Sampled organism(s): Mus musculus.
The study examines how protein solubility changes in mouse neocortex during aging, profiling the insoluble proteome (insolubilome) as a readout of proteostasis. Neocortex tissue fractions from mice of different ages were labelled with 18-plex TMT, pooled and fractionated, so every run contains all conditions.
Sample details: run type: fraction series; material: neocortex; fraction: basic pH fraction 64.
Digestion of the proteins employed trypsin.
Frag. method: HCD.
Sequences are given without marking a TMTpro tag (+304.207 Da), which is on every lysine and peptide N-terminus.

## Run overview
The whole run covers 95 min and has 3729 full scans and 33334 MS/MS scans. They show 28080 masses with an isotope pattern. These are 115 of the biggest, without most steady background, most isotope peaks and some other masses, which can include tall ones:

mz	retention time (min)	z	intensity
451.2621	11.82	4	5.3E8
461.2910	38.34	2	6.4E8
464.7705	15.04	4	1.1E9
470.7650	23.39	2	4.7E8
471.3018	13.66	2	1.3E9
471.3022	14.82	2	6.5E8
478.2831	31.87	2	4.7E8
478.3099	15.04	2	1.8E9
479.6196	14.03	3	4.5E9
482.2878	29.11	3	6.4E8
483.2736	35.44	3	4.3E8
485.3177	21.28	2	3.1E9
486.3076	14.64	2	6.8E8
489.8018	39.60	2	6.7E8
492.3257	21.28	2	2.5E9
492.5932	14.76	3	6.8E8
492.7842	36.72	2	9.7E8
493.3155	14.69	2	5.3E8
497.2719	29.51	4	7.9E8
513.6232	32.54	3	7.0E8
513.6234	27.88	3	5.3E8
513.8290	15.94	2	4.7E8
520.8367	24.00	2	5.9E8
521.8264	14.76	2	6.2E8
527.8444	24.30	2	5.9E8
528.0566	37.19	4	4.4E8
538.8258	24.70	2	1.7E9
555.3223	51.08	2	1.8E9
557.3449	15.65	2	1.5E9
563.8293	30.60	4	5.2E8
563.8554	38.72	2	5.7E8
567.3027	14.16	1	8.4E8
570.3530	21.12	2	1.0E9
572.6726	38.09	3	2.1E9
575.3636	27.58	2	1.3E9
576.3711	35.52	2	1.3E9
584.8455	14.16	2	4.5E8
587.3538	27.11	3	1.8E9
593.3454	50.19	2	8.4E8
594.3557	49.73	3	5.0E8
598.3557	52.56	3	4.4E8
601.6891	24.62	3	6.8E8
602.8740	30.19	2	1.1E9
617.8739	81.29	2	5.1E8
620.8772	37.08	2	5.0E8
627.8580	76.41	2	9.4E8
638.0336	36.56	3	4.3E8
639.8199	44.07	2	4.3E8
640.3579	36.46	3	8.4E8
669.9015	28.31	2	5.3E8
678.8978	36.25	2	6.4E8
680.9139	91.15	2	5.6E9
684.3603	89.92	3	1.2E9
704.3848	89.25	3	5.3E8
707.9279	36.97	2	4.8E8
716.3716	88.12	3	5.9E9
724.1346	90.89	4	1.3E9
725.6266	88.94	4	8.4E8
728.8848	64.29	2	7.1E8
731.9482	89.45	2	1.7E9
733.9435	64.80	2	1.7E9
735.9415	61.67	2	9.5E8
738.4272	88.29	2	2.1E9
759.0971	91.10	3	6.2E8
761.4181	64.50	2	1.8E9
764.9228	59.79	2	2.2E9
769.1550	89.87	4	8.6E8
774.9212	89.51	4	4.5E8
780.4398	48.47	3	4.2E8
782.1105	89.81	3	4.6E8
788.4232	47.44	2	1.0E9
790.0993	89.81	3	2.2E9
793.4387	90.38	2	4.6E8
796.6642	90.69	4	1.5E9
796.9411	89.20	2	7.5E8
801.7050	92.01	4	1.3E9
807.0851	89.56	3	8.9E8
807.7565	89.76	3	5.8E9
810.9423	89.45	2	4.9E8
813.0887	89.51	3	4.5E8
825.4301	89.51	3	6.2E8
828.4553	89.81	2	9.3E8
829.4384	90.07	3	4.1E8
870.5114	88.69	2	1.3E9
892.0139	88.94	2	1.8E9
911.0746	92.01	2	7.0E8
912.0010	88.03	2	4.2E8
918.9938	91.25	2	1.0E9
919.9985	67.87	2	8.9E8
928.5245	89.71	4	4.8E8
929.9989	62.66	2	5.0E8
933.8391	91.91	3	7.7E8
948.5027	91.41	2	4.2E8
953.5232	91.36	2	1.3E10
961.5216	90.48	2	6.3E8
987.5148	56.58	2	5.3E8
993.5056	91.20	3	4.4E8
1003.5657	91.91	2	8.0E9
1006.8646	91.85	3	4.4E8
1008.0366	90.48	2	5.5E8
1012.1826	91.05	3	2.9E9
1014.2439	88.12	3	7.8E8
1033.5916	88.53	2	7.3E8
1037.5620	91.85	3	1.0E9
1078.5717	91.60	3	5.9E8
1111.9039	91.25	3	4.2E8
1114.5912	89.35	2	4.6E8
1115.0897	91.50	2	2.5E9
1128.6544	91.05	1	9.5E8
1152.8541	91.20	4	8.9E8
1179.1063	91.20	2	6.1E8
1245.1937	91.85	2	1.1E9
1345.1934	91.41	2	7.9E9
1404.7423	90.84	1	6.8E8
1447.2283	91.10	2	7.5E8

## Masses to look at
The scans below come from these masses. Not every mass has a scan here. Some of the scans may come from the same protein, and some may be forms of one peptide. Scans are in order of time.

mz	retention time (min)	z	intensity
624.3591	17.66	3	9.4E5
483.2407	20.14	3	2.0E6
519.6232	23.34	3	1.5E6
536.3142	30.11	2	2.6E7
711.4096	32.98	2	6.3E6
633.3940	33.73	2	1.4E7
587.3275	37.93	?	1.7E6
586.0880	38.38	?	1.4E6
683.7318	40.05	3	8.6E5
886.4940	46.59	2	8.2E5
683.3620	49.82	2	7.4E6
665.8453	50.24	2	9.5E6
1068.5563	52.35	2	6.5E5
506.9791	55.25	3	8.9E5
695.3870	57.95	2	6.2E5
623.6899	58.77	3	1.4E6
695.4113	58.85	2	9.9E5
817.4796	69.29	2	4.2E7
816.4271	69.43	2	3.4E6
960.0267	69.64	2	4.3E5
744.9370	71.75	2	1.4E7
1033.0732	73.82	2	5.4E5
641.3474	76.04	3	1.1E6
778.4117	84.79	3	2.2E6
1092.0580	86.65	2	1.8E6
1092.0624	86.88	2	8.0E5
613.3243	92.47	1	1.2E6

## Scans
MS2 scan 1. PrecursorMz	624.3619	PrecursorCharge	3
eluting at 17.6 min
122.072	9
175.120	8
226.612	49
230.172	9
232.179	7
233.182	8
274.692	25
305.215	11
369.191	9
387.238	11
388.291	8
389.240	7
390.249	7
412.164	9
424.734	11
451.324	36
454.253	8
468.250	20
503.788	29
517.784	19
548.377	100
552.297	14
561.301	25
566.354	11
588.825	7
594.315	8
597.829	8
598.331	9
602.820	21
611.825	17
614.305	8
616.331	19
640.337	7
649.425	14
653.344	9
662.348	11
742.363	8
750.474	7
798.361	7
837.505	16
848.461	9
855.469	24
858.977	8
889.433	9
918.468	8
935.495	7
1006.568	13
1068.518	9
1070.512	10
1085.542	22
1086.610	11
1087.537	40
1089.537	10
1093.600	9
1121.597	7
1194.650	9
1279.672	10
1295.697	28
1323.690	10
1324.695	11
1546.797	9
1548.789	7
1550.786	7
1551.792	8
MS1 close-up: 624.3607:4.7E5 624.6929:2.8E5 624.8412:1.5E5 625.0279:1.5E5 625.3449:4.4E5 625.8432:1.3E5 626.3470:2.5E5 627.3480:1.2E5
Sequences that fit:
* RGNSESVSTTPK: 90%
Fragment ions: 451.324 [y(1)] | 548.377 [y(2)] | 274.692 [y(2)²⁺] | 649.425 [y(3)] | 750.474 [y(4)] | 837.505 [y(5)] | 848.461 [b(5)] | 424.734 [b(5)²⁺] | 935.495 [b(6)] | 468.250 [b(6)²⁺] | 517.784 [b(7)²⁺] | 1121.597 [b(8)] | 561.301 [b(8)²⁺] | 611.825 [b(9)²⁺] | 1323.690 [b(10)] | 662.348 [b(10)²⁺] | 918.468 [b(6)-NH3] | 552.297 [b(8)-H2O²⁺] | 602.820 [b(9)-H2O²⁺] | 653.344 [b(10)-H2O²⁺] | 1093.600 [a(8)] | 1295.697 [a(10)] | 305.215 [whole tag] | 1324.695 [b(10) iso1]

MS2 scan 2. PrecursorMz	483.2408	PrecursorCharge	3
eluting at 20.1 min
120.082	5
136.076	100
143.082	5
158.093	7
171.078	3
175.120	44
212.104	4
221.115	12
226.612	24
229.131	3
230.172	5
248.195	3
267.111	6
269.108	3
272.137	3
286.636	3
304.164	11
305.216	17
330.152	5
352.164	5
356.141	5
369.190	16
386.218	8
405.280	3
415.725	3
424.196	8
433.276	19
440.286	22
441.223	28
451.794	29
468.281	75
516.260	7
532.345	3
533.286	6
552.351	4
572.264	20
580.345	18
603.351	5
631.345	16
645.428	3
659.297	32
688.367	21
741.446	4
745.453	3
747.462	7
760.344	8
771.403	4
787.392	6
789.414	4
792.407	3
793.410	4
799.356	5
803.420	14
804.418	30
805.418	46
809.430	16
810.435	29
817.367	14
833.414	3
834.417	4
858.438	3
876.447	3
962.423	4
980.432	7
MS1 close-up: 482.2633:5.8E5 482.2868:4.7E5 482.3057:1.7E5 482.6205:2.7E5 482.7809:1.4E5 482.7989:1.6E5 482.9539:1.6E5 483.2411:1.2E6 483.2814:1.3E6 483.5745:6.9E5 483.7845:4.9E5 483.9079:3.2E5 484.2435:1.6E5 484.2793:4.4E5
Sequences that fit:
* YYGTSMHER: 99%
Fragment ions: 175.120 [y(1)] | 304.164 [y(2)] | 441.223 [y(3)] | 221.115 [y(3)²⁺] | 572.264 [y(4)] | 286.636 [y(4)²⁺] | 659.297 [y(5)] | 330.152 [y(5)²⁺] | 760.344 [y(6)] | 817.367 [y(7)] | 980.432 [y(8)] | 468.281 [b(1)] | 631.345 [b(2)] | 688.367 [b(3)] | 789.414 [b(4)] | 876.447 [b(5)] | 158.093 [y(1)-NH3] | 424.196 [y(3)-NH3] | 799.356 [y(7)-H2O] | 962.423 [y(8)-H2O] | 771.403 [b(4)-H2O] | 858.438 [b(5)-H2O] | 440.286 [a(1)] | 603.351 [a(2)] | 267.111 [internal HE] | 269.108 [internal MH] | 356.141 [internal SMH] | 136.076 [Imm-Y] | 305.216 [whole tag]

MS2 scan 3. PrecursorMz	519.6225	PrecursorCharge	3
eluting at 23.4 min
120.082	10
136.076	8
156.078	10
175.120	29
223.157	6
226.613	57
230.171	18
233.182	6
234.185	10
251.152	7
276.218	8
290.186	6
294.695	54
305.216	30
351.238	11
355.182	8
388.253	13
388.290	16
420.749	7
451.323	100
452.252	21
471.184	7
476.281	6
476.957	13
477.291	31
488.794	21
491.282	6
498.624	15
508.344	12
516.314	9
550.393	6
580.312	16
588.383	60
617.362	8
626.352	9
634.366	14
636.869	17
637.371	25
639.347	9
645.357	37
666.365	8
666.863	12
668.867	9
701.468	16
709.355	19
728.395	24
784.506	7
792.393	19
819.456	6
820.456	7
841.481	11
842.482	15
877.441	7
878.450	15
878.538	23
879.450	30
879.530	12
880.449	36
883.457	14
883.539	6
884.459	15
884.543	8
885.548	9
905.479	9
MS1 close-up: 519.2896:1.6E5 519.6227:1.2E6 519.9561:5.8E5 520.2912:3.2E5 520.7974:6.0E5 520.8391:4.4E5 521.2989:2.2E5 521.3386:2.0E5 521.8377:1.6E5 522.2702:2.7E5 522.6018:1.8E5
Sequences that fit:
* M(+15.99)QEM(+15.99)LHK: 99%
Fragment ions: 451.323 [y(1)] | 588.383 [y(2)] | 294.695 [y(2)²⁺] | 701.468 [y(3)] | 351.238 [y(3)²⁺] | 452.252 [b(1)] | 580.312 [b(2)] | 709.355 [b(3)] | 784.506 [y(4)-CH4SO] | 516.314 [b(2)-CH4SO] | 645.357 [b(3)-CH4SO] | 792.393 [b(4)-CH4SO] | 905.479 [b(5)-CH4SO] | 305.216 [whole tag]

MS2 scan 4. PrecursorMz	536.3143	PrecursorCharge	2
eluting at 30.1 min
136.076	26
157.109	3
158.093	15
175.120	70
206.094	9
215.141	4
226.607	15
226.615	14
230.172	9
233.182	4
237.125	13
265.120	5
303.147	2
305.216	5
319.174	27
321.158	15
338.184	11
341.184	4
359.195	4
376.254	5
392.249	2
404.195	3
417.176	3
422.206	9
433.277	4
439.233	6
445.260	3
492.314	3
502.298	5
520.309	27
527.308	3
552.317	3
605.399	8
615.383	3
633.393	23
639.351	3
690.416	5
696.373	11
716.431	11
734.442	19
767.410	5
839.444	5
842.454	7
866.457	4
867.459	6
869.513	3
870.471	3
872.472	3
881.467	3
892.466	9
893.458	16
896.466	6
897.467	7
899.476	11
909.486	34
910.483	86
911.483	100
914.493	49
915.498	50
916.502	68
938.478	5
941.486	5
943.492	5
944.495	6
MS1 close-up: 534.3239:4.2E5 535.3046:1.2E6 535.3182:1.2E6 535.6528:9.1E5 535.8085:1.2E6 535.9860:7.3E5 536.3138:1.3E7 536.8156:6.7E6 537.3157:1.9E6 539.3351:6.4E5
Sequences that fit:
* AGSITYR: 99%
Fragment ions: 175.120 [y(1)] | 338.184 [y(2)] | 439.233 [y(3)] | 552.317 [y(4)] | 639.351 [y(5)] | 696.373 [y(6)] | 376.254 [b(1)] | 433.277 [b(2)] | 520.309 [b(3)] | 633.393 [b(4)] | 734.442 [b(5)] | 157.109 [y(1)-H2O] | 158.093 [y(1)-NH3] | 321.158 [y(2)-NH3] | 422.206 [y(3)-NH3] | 502.298 [b(3)-H2O] | 615.383 [b(4)-H2O] | 716.431 [b(5)-H2O] | 492.314 [a(3)] | 605.399 [a(4)] | 527.308 [prec-H2O²⁺] | 359.195 [internal GSIT] | 136.076 [Imm-Y] | 305.216 [whole tag]

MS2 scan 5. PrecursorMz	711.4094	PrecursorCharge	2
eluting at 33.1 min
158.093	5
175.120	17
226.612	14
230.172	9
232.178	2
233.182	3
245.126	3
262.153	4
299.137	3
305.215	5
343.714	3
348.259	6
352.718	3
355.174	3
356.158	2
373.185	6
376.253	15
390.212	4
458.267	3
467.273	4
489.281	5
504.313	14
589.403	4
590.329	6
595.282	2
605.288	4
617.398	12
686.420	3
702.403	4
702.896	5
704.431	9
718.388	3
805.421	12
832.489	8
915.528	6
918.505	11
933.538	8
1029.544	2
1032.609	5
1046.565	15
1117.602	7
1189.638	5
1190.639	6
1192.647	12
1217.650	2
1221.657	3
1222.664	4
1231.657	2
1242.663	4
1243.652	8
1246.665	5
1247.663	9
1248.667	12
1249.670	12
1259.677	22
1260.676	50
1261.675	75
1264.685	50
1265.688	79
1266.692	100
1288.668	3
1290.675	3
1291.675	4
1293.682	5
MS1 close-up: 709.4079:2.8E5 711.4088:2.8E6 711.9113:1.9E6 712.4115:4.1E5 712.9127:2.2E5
Sequences that fit:
* AQLSQTVQSR: 99%
Fragment ions: 175.120 [y(1)] | 262.153 [y(2)] | 390.212 [y(3)] | 489.281 [y(4)] | 590.329 [y(5)] | 718.388 [y(6)] | 805.421 [y(7)] | 918.505 [y(8)] | 1046.565 [y(9)] | 376.253 [b(1)] | 504.313 [b(2)] | 617.398 [b(3)] | 704.431 [b(4)] | 832.489 [b(5)] | 933.538 [b(6)] | 1032.609 [b(7)] | 158.093 [y(1)-NH3] | 245.126 [y(2)-NH3] | 373.185 [y(3)-NH3] | 1029.544 [y(9)-NH3] | 686.420 [b(4)-H2O] | 915.528 [b(6)-H2O] | 348.259 [a(1)] | 589.403 [a(3)] | 702.403 [prec-H2O²⁺] | 702.896 [prec-NH3²⁺] | 305.215 [whole tag]

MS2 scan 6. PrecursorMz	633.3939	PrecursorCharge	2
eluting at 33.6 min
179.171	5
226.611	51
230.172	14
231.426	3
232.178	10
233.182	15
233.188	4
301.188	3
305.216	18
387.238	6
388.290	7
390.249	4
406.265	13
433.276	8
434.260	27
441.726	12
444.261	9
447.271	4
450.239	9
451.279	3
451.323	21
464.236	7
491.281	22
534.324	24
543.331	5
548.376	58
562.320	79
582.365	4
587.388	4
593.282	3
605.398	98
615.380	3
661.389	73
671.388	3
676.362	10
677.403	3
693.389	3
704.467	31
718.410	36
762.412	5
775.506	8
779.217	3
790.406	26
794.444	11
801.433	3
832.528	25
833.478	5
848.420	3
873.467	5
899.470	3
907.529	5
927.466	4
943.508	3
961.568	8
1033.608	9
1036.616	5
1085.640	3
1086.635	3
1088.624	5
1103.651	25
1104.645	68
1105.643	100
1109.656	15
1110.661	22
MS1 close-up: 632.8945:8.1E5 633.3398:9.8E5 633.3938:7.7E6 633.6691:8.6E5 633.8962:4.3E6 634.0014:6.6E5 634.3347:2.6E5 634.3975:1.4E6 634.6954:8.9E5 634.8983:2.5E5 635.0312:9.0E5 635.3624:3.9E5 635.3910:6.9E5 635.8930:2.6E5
Sequences that fit:
* EGAVGPK: 99%
Fragment ions: 451.323 [y(1)] | 548.376 [y(2)] | 605.398 [y(3)] | 704.467 [y(4)] | 775.506 [y(5)] | 832.528 [y(6)] | 434.260 [b(1)] | 491.281 [b(2)] | 562.320 [b(3)] | 661.389 [b(4)] | 718.410 [b(5)] | 587.388 [y(3)-H2O] | 406.265 [a(1)] | 534.324 [a(3)] | 305.216 [whole tag]

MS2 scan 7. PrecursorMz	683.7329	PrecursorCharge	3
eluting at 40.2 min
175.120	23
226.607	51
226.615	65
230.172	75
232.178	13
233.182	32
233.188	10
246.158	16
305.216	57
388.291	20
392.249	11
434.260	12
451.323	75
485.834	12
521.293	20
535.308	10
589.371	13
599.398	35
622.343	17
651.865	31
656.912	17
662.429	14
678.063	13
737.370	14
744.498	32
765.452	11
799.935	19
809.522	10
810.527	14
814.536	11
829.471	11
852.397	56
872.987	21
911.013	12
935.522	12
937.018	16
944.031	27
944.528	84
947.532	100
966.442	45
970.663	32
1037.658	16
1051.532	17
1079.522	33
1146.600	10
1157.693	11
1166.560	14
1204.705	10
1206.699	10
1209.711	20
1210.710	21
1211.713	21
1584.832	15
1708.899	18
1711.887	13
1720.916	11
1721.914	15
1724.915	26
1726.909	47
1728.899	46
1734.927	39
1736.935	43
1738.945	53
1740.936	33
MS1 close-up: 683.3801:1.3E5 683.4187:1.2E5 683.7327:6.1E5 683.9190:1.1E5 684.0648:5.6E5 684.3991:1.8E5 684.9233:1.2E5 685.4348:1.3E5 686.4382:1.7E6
Sequences that fit:
* SESEDNISKK: 99%
Fragment ions: 451.323 [y(1)] | 970.663 [y(3)] | 485.834 [y(3)²⁺] | 599.398 [y(5)²⁺] | 656.912 [y(6)²⁺] | 829.471 [y(9)²⁺] | 392.249 [b(1)] | 521.293 [b(2)] | 737.370 [b(4)] | 852.397 [b(5)] | 966.442 [b(6)] | 1079.522 [b(7)] | 1166.560 [b(8)] | 799.935 [b(9)²⁺] | 1051.532 [a(7)] | 305.216 [whole tag]

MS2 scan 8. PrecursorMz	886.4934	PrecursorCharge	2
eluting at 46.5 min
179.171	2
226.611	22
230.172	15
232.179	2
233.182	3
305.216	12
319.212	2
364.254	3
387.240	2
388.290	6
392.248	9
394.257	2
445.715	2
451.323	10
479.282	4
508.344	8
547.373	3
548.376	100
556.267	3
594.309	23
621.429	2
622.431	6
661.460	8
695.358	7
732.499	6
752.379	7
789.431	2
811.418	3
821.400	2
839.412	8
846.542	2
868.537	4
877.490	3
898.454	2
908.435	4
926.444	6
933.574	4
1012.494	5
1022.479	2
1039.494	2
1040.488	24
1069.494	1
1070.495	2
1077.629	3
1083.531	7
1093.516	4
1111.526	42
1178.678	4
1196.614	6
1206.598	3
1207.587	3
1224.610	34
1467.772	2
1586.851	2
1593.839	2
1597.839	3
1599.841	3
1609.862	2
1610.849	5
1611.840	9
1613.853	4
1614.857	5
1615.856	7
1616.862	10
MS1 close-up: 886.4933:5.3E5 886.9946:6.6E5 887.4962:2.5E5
Sequences that fit:
* SSDTGSSNALPK: 99%
Fragment ions: 451.323 [y(1)] | 548.376 [y(2)] | 661.460 [y(3)] | 732.499 [y(4)] | 846.542 [y(5)] | 933.574 [y(6)] | 1077.629 [y(8)] | 1178.678 [y(9)] | 392.248 [b(1)] | 479.282 [b(2)] | 594.309 [b(3)] | 695.358 [b(4)] | 752.379 [b(5)] | 839.412 [b(6)] | 926.444 [b(7)] | 1040.488 [b(8)] | 1111.526 [b(9)] | 1224.610 [b(10)] | 821.400 [b(6)-H2O] | 908.435 [b(7)-H2O] | 1022.479 [b(8)-H2O] | 1093.516 [b(9)-H2O] | 1206.598 [b(10)-H2O] | 1207.587 [b(10)-NH3] | 364.254 [a(1)] | 811.418 [a(6)] | 898.454 [a(7)] | 1012.494 [a(8)] | 1083.531 [a(9)] | 1196.614 [a(10)] | 877.490 [prec-H2O²⁺] | 305.216 [whole tag]

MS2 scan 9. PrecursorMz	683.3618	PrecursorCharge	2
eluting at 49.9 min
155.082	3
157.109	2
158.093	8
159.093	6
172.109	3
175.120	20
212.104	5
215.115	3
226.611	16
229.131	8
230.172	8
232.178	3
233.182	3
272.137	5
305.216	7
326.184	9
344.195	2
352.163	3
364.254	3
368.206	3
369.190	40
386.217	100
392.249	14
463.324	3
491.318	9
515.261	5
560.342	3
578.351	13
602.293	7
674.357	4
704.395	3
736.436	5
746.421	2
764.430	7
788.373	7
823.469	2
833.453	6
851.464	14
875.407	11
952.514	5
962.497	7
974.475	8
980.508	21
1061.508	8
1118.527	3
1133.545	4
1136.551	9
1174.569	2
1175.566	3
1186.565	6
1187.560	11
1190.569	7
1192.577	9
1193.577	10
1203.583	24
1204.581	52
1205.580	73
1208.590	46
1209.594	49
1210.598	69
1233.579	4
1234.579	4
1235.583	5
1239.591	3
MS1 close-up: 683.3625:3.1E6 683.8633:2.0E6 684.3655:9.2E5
Sequences that fit:
* SVSWSEPGGR: 99%
Fragment ions: 175.120 [y(1)] | 386.217 [y(4)] | 515.261 [y(5)] | 602.293 [y(6)] | 788.373 [y(7)] | 875.407 [y(8)] | 974.475 [y(9)] | 392.249 [b(1)] | 491.318 [b(2)] | 578.351 [b(3)] | 764.430 [b(4)] | 851.464 [b(5)] | 980.508 [b(6)] | 157.109 [y(1)-H2O] | 158.093 [y(1)-NH3] | 215.115 [y(2)-NH3] | 272.137 [y(3)-NH3] | 368.206 [y(4)-H2O] | 369.190 [y(4)-NH3] | 560.342 [b(3)-H2O] | 746.421 [b(4)-H2O] | 833.453 [b(5)-H2O] | 962.497 [b(6)-H2O] | 364.254 [a(1)] | 463.324 [a(2)] | 736.436 [a(4)] | 823.469 [a(5)] | 952.514 [a(6)] | 674.357 [prec-H2O²⁺] | 155.082 [internal PG] | 212.104 [internal PGG] | 159.093 [Imm-W] | 305.216 [whole tag]

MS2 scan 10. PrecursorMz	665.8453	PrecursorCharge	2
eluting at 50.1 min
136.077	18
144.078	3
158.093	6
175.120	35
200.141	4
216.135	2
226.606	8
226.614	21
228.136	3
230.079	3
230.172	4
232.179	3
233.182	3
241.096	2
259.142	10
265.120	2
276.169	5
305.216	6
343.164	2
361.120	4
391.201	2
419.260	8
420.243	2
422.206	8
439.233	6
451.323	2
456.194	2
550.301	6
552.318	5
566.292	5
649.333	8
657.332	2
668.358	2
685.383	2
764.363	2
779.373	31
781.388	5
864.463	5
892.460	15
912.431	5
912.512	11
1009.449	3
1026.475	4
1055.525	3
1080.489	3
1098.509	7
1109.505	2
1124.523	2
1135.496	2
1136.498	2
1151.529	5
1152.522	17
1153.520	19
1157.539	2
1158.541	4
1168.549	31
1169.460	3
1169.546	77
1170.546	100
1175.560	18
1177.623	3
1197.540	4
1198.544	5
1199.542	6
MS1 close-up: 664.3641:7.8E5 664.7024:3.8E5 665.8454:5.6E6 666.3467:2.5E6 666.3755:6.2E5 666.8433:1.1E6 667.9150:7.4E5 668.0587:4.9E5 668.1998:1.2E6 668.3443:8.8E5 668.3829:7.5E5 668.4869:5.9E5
Sequences that fit:
* NMDNLYTR: 99%
Fragment ions: 175.120 [y(1)] | 276.169 [y(2)] | 439.233 [y(3)] | 552.318 [y(4)] | 781.388 [y(6)] | 391.201 [y(6)²⁺] | 912.431 [y(7)] | 419.260 [b(1)] | 550.301 [b(2)] | 779.373 [b(4)] | 892.460 [b(5)] | 1055.525 [b(6)] | 158.093 [y(1)-NH3] | 259.142 [y(2)-NH3] | 422.206 [y(3)-NH3] | 649.333 [y(5)-NH3] | 764.363 [y(6)-NH3] | 864.463 [a(5)] | 657.332 [prec-NH3²⁺] | 343.164 [internal DNL] | 361.120 [internal MDN] | 136.077 [Imm-Y] | 305.216 [whole tag]

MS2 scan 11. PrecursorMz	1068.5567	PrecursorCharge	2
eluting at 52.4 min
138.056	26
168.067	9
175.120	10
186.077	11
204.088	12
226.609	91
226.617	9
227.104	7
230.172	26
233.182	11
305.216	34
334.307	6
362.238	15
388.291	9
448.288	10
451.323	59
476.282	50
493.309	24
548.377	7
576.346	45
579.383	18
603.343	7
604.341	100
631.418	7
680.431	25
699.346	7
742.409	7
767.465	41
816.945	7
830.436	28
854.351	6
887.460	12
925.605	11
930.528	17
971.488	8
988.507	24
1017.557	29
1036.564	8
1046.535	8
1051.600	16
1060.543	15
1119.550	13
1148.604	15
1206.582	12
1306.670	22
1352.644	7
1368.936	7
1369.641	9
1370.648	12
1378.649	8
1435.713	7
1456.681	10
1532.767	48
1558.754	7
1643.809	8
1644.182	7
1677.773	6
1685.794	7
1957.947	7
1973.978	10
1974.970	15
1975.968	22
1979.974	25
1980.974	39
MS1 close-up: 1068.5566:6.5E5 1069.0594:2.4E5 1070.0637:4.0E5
Sequences that fit:
* GNQPEGTMSYSTQK: 99%
Fragment ions: 451.323 [y(1)] | 579.383 [y(2)] | 680.431 [y(3)] | 767.465 [y(4)] | 930.528 [y(5)] | 1017.557 [y(6)] | 1148.604 [y(7)] | 1306.670 [y(9)] | 1435.713 [y(10)] | 1532.767 [y(11)] | 362.238 [b(1)] | 476.282 [b(2)] | 604.341 [b(3)] | 830.436 [b(5)] | 887.460 [b(6)] | 988.507 [b(7)] | 1119.550 [b(8)] | 1206.582 [b(9)] | 1369.641 [b(10)] | 1456.681 [b(11)] | 1685.794 [b(13)] | 1643.809 [y(12)-NH3] | 971.488 [b(7)-NH3] | 448.288 [a(2)] | 576.346 [a(3)] | 227.104 [internal PE] | 305.216 [whole tag] | 1370.648 [b(10) iso1]

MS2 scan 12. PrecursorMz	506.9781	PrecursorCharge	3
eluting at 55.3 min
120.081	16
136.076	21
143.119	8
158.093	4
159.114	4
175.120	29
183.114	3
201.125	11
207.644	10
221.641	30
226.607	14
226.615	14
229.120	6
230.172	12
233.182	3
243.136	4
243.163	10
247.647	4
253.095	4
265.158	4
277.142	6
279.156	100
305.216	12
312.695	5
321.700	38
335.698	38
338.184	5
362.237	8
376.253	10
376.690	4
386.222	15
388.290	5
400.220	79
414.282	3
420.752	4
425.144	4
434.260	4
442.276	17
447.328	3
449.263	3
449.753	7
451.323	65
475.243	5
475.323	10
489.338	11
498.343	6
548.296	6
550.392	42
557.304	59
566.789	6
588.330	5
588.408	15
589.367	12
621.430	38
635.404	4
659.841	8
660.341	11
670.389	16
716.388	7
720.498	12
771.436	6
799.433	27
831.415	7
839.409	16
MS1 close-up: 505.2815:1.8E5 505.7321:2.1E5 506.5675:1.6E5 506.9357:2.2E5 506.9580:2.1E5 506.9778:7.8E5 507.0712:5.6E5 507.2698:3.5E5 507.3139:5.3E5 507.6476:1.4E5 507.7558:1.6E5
Sequences that fit:
* HDLEVAVK: 99%
Fragment ions: 451.323 [y(1)] | 550.392 [y(2)] | 621.430 [y(3)] | 720.498 [y(4)] | 442.276 [b(1)] | 221.641 [b(1)²⁺] | 557.304 [b(2)] | 279.156 [b(2)²⁺] | 670.389 [b(3)] | 335.698 [b(3)²⁺] | 799.433 [b(4)] | 400.220 [b(4)²⁺] | 449.753 [b(5)²⁺] | 414.282 [a(1)] | 771.436 [a(4)] | 201.125 [internal DL-CO] | 229.120 [internal DL] | 243.136 [internal LE] | 305.216 [whole tag]

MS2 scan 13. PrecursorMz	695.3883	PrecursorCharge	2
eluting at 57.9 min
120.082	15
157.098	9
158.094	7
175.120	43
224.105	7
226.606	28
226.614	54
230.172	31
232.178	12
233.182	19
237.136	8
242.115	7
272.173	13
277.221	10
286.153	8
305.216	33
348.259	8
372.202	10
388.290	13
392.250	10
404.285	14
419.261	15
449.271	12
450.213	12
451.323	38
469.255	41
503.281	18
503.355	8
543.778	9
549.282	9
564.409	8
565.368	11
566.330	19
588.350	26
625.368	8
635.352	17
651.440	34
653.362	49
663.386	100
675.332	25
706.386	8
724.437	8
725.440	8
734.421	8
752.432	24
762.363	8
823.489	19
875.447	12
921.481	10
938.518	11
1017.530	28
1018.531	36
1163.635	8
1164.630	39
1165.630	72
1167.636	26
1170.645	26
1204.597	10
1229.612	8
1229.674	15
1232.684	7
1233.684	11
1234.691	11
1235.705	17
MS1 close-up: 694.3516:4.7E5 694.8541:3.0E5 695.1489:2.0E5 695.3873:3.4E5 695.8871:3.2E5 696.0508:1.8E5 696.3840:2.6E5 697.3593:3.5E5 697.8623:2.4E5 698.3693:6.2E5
Sequences that fit:
* M(+15.99)DGDVTK: 75%
Fragment ions: 451.323 [y(1)] | 651.440 [y(3)] | 823.489 [y(5)] | 938.518 [y(6)] | 921.481 [y(6)-NH3] | 503.281 [b(2)-CH4SO] | 675.332 [b(4)-CH4SO] | 875.447 [b(6)-CH4SO] | 663.386 [prec-CH4SO²⁺] | 305.216 [whole tag]

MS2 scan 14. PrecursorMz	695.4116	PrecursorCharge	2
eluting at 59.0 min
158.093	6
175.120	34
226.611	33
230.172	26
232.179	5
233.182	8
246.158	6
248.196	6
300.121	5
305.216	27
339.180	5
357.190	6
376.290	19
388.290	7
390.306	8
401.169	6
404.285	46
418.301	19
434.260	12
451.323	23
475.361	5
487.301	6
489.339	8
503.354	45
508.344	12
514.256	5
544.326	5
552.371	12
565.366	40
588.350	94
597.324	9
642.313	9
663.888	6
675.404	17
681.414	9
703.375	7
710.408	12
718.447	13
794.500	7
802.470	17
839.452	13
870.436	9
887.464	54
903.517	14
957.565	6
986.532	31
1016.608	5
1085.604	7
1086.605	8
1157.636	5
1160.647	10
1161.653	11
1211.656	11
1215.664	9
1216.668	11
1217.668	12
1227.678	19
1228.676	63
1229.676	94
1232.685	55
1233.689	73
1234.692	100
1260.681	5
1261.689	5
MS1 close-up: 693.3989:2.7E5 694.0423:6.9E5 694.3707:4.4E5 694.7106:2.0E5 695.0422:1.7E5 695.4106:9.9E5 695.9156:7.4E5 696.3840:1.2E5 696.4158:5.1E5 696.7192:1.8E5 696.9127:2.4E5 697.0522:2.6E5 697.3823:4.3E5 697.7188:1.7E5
Sequences that fit:
* VVPSDTLQAR: 99%
Fragment ions: 175.120 [y(1)] | 246.158 [y(2)] | 487.301 [y(4)] | 588.350 [y(5)] | 703.375 [y(6)] | 887.464 [y(8)] | 986.532 [y(9)] | 404.285 [b(1)] | 503.354 [b(2)] | 802.470 [b(5)] | 903.517 [b(6)] | 1016.608 [b(7)] | 158.093 [y(1)-NH3] | 357.190 [y(3)-NH3] | 870.436 [y(8)-NH3] | 376.290 [a(1)] | 475.361 [a(2)] | 300.121 [internal PSD] | 401.169 [internal PSDT] | 514.256 [internal PSDTL] | 642.313 [internal PSDTLQ] | 305.216 [whole tag]

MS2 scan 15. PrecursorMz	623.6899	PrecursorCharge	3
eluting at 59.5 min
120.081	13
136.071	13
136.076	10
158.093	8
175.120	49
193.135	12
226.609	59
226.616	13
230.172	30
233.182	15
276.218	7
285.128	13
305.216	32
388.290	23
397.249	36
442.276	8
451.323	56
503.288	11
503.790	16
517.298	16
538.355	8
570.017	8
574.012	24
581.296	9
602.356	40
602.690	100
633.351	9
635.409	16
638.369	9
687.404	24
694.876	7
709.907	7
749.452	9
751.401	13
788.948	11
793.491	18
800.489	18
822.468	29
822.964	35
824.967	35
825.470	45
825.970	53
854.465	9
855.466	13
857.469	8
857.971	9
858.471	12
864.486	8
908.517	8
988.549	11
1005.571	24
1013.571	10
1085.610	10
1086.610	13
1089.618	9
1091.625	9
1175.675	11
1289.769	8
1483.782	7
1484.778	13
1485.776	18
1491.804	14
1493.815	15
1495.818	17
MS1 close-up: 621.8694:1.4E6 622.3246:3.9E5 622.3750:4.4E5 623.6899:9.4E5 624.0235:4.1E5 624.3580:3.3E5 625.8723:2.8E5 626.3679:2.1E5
Sequences that fit:
* M(+15.99)EIGLPDEKGR: 99%
Fragment ions: 175.120 [y(1)] | 793.491 [y(4)] | 397.249 [y(4)²⁺] | 908.517 [y(5)] | 1005.571 [y(6)] | 503.288 [y(6)²⁺] | 1175.675 [y(8)] | 581.296 [b(2)] | 751.401 [b(4)] | 864.486 [b(5)] | 158.093 [y(1)-NH3] | 988.549 [y(6)-NH3] | 517.298 [b(2)-CH4SO] | 687.404 [b(4)-CH4SO] | 800.489 [b(5)-CH4SO] | 602.356 [prec-CH4SO³⁺] | 305.216 [whole tag]

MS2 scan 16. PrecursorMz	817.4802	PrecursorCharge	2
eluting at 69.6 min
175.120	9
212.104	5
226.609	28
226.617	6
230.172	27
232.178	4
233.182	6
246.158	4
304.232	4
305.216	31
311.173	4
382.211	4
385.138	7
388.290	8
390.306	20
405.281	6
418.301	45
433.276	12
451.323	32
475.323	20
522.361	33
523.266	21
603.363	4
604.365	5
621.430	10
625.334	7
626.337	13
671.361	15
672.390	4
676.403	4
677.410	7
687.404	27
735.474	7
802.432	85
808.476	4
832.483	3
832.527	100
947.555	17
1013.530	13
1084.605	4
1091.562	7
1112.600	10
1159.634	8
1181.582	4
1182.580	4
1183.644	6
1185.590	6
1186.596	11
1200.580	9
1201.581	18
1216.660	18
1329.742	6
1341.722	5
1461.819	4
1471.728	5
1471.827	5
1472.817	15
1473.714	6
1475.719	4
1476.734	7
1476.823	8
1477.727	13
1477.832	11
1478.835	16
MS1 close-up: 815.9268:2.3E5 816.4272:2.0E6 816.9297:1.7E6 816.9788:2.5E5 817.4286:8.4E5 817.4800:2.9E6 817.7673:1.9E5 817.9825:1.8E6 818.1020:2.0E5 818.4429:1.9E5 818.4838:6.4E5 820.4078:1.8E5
Sequences that fit:
* LGPDDPNVAK: 99%
Fragment ions: 451.323 [y(1)] | 522.361 [y(2)] | 621.430 [y(3)] | 735.474 [y(4)] | 832.527 [y(5)] | 947.555 [y(6)] | 1159.634 [y(8)] | 1216.660 [y(9)] | 418.301 [b(1)] | 475.323 [b(2)] | 687.404 [b(4)] | 802.432 [b(5)] | 1013.530 [b(7)] | 1112.600 [b(8)] | 1183.644 [b(9)] | 390.306 [a(1)] | 1084.605 [a(8)] | 808.476 [prec-H2O²⁺] | 212.104 [internal PN] | 311.173 [internal PNV] | 382.211 [internal PNVA] | 385.138 [internal GPDD] | 305.216 [whole tag]

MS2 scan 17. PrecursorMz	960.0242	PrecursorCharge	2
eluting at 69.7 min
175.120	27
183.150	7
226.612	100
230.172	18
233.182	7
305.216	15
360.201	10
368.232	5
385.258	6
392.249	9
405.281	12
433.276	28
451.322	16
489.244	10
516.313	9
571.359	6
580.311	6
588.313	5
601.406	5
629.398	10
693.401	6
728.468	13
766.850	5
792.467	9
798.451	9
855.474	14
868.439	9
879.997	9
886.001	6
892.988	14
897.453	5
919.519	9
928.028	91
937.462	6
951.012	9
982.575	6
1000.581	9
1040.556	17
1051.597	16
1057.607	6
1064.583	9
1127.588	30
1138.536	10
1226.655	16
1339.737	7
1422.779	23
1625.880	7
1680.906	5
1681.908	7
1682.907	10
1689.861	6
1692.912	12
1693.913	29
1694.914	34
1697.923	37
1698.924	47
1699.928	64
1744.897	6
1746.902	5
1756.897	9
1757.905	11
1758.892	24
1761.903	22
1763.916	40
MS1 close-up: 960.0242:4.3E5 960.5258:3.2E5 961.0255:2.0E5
Sequences that fit:
* QM(+15.99)LVSGQGPLVENAR: 99%
Fragment ions: 175.120 [y(1)] | 360.201 [y(3)] | 489.244 [y(4)] | 588.313 [y(5)] | 798.451 [y(7)] | 855.474 [y(8)] | 1040.556 [y(10)] | 1127.588 [y(11)] | 1226.655 [y(12)] | 1339.737 [y(13)] | 433.276 [b(1)] | 580.311 [b(2)] | 693.401 [b(3)] | 792.467 [b(4)] | 1064.583 [b(7)] | 1422.779 [y(14)-CH4SO] | 516.313 [b(2)-CH4SO] | 629.398 [b(3)-CH4SO] | 728.468 [b(4)-CH4SO] | 1000.581 [b(7)-CH4SO] | 1057.607 [b(8)-CH4SO] | 405.281 [a(1)] | 928.028 [prec-CH4SO²⁺] | 305.216 [whole tag]

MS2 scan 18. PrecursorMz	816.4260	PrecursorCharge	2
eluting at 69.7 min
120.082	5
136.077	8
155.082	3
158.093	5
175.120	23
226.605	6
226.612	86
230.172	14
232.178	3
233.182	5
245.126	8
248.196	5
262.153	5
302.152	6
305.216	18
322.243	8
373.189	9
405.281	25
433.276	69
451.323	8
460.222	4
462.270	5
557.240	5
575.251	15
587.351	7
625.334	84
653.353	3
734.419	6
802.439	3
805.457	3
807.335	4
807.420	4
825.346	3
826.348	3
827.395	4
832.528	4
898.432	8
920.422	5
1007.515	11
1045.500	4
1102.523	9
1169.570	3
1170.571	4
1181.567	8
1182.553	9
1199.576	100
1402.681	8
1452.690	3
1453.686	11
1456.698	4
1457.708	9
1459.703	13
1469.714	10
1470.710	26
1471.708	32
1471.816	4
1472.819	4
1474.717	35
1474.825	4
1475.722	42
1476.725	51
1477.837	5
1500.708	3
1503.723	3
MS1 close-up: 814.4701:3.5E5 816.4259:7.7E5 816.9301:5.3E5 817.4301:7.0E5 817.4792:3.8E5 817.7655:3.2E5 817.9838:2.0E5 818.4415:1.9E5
Sequences that fit:
* QPGFASDYSISR: 99%
Fragment ions: 175.120 [y(1)] | 262.153 [y(2)] | 462.270 [y(4)] | 625.334 [y(5)] | 827.395 [y(7)] | 898.432 [y(8)] | 1045.500 [y(9)] | 1102.523 [y(10)] | 1199.576 [y(11)] | 433.276 [b(1)] | 587.351 [b(3)] | 734.419 [b(4)] | 805.457 [b(5)] | 1007.515 [b(7)] | 1170.571 [b(8)] | 158.093 [y(1)-NH3] | 245.126 [y(2)-NH3] | 1181.567 [y(11)-H2O] | 1182.553 [y(11)-NH3] | 405.281 [a(1)] | 807.420 [prec-H2O²⁺] | 155.082 [internal PG] | 302.152 [internal PGF] | 373.189 [internal PGFA] | 460.222 [internal PGFAS] | 575.251 [internal PGFASD] | 120.082 [Imm-F] | 136.077 [Imm-Y] | 305.216 [whole tag]

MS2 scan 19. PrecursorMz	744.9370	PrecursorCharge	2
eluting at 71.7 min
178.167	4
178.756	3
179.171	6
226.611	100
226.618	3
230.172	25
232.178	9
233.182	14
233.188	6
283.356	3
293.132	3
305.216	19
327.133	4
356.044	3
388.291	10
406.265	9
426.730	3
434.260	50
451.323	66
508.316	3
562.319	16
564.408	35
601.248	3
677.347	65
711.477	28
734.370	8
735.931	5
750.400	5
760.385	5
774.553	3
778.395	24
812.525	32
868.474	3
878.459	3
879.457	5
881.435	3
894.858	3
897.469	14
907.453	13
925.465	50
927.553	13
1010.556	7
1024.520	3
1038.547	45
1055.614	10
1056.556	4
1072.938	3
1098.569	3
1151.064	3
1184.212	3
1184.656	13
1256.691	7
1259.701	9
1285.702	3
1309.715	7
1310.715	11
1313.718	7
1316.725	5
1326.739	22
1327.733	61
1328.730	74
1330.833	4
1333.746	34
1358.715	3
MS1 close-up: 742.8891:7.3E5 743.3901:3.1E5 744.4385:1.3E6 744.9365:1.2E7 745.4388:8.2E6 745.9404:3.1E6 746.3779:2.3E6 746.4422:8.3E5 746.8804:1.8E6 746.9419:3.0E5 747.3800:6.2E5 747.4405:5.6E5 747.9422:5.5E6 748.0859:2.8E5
Sequences that fit:
* EQDTFLK: 99%
Fragment ions: 451.323 [y(1)] | 564.408 [y(2)] | 711.477 [y(3)] | 812.525 [y(4)] | 927.553 [y(5)] | 1055.614 [y(6)] | 434.260 [b(1)] | 562.319 [b(2)] | 677.347 [b(3)] | 778.395 [b(4)] | 925.465 [b(5)] | 1038.547 [b(6)] | 760.385 [b(4)-H2O] | 907.453 [b(5)-H2O] | 406.265 [a(1)] | 750.400 [a(4)] | 897.469 [a(5)] | 1010.556 [a(6)] | 735.931 [prec-H2O²⁺] | 305.216 [whole tag]

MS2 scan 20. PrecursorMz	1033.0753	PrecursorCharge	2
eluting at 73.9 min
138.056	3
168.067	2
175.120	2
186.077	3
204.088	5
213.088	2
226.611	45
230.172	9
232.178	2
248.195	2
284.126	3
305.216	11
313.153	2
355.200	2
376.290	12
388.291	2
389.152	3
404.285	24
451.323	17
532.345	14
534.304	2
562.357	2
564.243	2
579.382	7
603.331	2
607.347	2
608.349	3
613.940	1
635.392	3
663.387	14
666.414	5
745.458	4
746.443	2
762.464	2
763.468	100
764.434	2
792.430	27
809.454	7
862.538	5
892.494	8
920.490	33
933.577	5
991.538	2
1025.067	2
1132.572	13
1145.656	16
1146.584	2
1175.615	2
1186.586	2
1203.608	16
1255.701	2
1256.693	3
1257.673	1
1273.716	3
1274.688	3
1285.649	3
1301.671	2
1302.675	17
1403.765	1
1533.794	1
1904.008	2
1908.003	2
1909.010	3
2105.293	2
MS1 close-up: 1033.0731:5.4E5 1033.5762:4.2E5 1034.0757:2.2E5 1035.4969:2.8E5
Sequences that fit:
* VQMEQPDAVPSQK: 99%
Fragment ions: 451.323 [y(1)] | 579.382 [y(2)] | 666.414 [y(3)] | 763.468 [y(4)] | 862.538 [y(5)] | 933.577 [y(6)] | 1145.656 [y(8)] | 1273.716 [y(9)] | 1533.794 [y(11)] | 404.285 [b(1)] | 532.345 [b(2)] | 663.387 [b(3)] | 792.430 [b(4)] | 920.490 [b(5)] | 1132.572 [b(7)] | 1203.608 [b(8)] | 1302.675 [b(9)] | 562.357 [y(2)-NH3] | 745.458 [y(4)-H2O] | 746.443 [y(4)-NH3] | 1255.701 [y(9)-H2O] | 1256.693 [y(9)-NH3] | 1186.586 [b(8)-NH3] | 1285.649 [b(9)-NH3] | 376.290 [a(1)] | 635.392 [a(3)] | 764.434 [a(4)] | 892.494 [a(5)] | 1175.615 [a(8)] | 1274.688 [a(9)] | 213.088 [internal PD] | 284.126 [internal PDA] | 313.153 [internal PSQ] | 355.200 [internal AVPS] | 389.152 [internal QME] | 305.216 [whole tag]

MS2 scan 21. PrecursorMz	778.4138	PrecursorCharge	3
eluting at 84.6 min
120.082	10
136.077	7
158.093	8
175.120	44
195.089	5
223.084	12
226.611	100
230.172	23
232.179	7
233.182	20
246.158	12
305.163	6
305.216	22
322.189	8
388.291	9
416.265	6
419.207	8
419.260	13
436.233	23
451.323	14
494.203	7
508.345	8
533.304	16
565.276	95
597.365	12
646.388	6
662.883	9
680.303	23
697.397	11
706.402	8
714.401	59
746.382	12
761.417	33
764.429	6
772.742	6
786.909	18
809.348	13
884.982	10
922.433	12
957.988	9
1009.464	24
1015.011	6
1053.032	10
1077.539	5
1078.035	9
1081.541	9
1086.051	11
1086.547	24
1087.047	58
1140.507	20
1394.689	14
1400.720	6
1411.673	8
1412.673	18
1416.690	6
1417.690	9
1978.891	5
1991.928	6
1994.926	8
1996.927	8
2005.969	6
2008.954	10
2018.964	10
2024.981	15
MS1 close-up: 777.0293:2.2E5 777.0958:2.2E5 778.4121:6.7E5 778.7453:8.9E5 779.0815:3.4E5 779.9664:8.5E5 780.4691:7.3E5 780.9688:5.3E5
Sequences that fit:
* NNLDKMSIEDENFR: 99%
Fragment ions: 175.120 [y(1)] | 322.189 [y(2)] | 436.233 [y(3)] | 565.276 [y(4)] | 680.303 [y(5)] | 809.348 [y(6)] | 922.433 [y(7)] | 1009.464 [y(8)] | 1140.507 [y(9)] | 786.909 [y(10)²⁺] | 957.988 [y(13)²⁺] | 419.260 [b(1)] | 533.304 [b(2)] | 646.388 [b(3)] | 761.417 [b(4)] | 597.365 [b(5)²⁺] | 662.883 [b(6)²⁺] | 706.402 [b(7)²⁺] | 884.982 [b(10)²⁺] | 158.093 [y(1)-NH3] | 305.163 [y(2)-NH3] | 419.207 [y(3)-NH3] | 697.397 [b(7)-H2O²⁺] | 772.742 [prec-NH3³⁺] | 120.082 [Imm-F] | 305.216 [whole tag]

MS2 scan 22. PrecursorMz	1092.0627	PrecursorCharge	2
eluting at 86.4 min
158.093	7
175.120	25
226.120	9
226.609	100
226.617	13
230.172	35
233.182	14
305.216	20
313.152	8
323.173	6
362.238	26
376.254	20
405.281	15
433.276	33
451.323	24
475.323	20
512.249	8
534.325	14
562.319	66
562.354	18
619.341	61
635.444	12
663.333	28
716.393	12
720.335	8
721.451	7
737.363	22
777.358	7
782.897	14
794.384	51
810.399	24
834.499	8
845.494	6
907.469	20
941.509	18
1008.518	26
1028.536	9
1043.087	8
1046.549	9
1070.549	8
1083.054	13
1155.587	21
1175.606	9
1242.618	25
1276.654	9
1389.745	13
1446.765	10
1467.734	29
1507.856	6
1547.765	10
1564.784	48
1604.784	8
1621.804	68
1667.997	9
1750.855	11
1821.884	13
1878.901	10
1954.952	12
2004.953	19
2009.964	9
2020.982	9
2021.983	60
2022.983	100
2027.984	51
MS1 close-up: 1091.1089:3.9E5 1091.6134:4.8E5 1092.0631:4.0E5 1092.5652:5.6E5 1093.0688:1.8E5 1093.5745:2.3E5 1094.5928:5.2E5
Sequences that fit:
* GAEGPPQSFTLGPQSSYR: 99%
Fragment ions: 175.120 [y(1)] | 512.249 [y(4)] | 737.363 [y(6)] | 794.384 [y(7)] | 907.469 [y(8)] | 1008.518 [y(9)] | 1155.587 [y(10)] | 1242.618 [y(11)] | 1467.734 [y(13)] | 1564.784 [y(14)] | 782.897 [y(14)²⁺] | 1621.804 [y(15)] | 1750.855 [y(16)] | 1821.884 [y(17)] | 362.238 [b(1)] | 433.276 [b(2)] | 562.319 [b(3)] | 619.341 [b(4)] | 716.393 [b(5)] | 941.509 [b(7)] | 1028.536 [b(8)] | 1175.606 [b(9)] | 1276.654 [b(10)] | 1389.745 [b(11)] | 1446.765 [b(12)] | 158.093 [y(1)-NH3] | 720.335 [y(6)-NH3] | 777.358 [y(7)-NH3] | 1547.765 [y(14)-NH3] | 1604.784 [y(15)-NH3] | 405.281 [a(2)] | 534.325 [a(3)] | 1083.054 [prec-H2O²⁺] | 226.120 [internal PQ] | 313.152 [internal PQS] | 323.173 [internal PPQ] | 305.216 [whole tag]

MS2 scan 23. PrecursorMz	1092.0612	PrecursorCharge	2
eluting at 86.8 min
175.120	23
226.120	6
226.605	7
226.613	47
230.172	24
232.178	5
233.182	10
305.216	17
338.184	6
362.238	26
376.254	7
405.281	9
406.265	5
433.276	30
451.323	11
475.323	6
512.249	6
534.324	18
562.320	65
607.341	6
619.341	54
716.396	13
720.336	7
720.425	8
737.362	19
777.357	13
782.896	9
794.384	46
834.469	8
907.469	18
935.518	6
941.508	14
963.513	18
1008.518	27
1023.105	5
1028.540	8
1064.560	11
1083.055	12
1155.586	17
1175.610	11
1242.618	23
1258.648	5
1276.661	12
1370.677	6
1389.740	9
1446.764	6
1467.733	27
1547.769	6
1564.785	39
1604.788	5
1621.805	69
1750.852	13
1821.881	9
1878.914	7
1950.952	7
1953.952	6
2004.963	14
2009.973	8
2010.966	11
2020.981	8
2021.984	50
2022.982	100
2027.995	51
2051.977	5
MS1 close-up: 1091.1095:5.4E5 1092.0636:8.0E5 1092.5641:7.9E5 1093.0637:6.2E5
The same precursor as scan 22 and at about the same time. Shared peaks include that scan's y(10), y(11), y(13), y(14), y(14)²⁺, y(15), y(16) and y(17).
Sequences that fit:
* GAEGPPQSFTLGPQSSYR: 99%
Fragment ions: 175.120 [y(1)] | 338.184 [y(2)] | 512.249 [y(4)] | 737.362 [y(6)] | 794.384 [y(7)] | 907.469 [y(8)] | 1008.518 [y(9)] | 1155.586 [y(10)] | 1242.618 [y(11)] | 1370.677 [y(12)] | 1467.733 [y(13)] | 1564.785 [y(14)] | 782.896 [y(14)²⁺] | 1621.805 [y(15)] | 1750.852 [y(16)] | 1821.881 [y(17)] | 362.238 [b(1)] | 433.276 [b(2)] | 562.320 [b(3)] | 619.341 [b(4)] | 716.396 [b(5)] | 941.508 [b(7)] | 1028.540 [b(8)] | 1175.610 [b(9)] | 1276.661 [b(10)] | 1389.740 [b(11)] | 1446.764 [b(12)] | 720.336 [y(6)-NH3] | 777.357 [y(7)-NH3] | 1547.769 [y(14)-NH3] | 1604.788 [y(15)-NH3] | 1258.648 [b(10)-H2O] | 405.281 [a(2)] | 534.324 [a(3)] | 1083.055 [prec-H2O²⁺] | 226.120 [internal PQ] | 305.216 [whole tag]

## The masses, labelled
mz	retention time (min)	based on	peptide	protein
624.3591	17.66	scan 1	RGNSESVSTTPK	Nvl
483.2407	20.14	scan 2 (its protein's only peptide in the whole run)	YYGTSMHER	Carnmt1 (rests on one peptide)
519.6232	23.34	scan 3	M(+15.99)QEM(+15.99)LHK	Septin4
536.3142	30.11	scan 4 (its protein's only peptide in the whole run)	AGSITYR	Dmwd (rests on one peptide)
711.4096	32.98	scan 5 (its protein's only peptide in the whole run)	AQLSQTVQSR	Ppp4r4 (rests on one peptide)
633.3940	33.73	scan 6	EGAVGPK	Ntng2
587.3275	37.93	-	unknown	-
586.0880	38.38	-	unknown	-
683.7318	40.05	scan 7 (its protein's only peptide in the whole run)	SESEDNISKK	Bivm (rests on one peptide)
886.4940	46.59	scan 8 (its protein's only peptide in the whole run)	SSDTGSSNALPK	Sfr1 (rests on one peptide)
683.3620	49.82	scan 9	SVSWSEPGGR	Grm1
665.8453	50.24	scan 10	NMDNLYTR	Ntng2
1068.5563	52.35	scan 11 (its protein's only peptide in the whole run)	GNQPEGTMSYSTQK	Dtx3l (rests on one peptide)
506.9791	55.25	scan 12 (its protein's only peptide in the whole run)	HDLEVAVK	Ulk1 (rests on one peptide)
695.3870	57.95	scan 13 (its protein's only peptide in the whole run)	M(+15.99)DGDVTK (uncertain)	Lepr, if the peptide is right (rests on one peptide)
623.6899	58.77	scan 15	M(+15.99)EIGLPDEKGR	Nsf
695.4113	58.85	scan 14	VVPSDTLQAR	Grm1
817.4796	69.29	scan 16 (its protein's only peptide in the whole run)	LGPDDPNVAK	Klc2 (rests on one peptide)
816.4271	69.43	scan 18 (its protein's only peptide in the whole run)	QPGFASDYSISR	Tdrd7 (rests on one peptide)
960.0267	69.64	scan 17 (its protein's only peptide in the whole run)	QM(+15.99)LVSGQGPLVENAR	Hdhd5 (rests on one peptide)
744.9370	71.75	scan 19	EQDTFLK	Lmtk2
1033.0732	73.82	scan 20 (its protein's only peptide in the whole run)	VQMEQPDAVPSQK	Ttc21b (rests on one peptide)
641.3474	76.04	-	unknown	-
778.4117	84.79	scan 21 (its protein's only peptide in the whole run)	NNLDKMSIEDENFR	Zc3h14 (rests on one peptide)
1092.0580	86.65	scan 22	GAEGPPQSFTLGPQSSYR	Lmtk2
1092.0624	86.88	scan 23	GAEGPPQSFTLGPQSSYR	Lmtk2
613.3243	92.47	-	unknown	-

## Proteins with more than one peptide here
- Scans 6 and 10: 2 peptides of Netrin-G2 (Ntng2, Q8R4F1). These scans cover residues 229-236 and 491-497 of its 589 residues.
- Scans 9 and 14: 2 peptides of Metabotropic glutamate receptor 1 (Grm1, P97772). These scans cover residues 204-213 and 892-901 of its 1199 residues.
- Scans 19, 22 and 23: 2 peptides of Serine/threonine-protein kinase LMTK2 (Lmtk2, Q3TYD6). These scans cover residues 177-183 and 1053-1070 of its 1471 residues.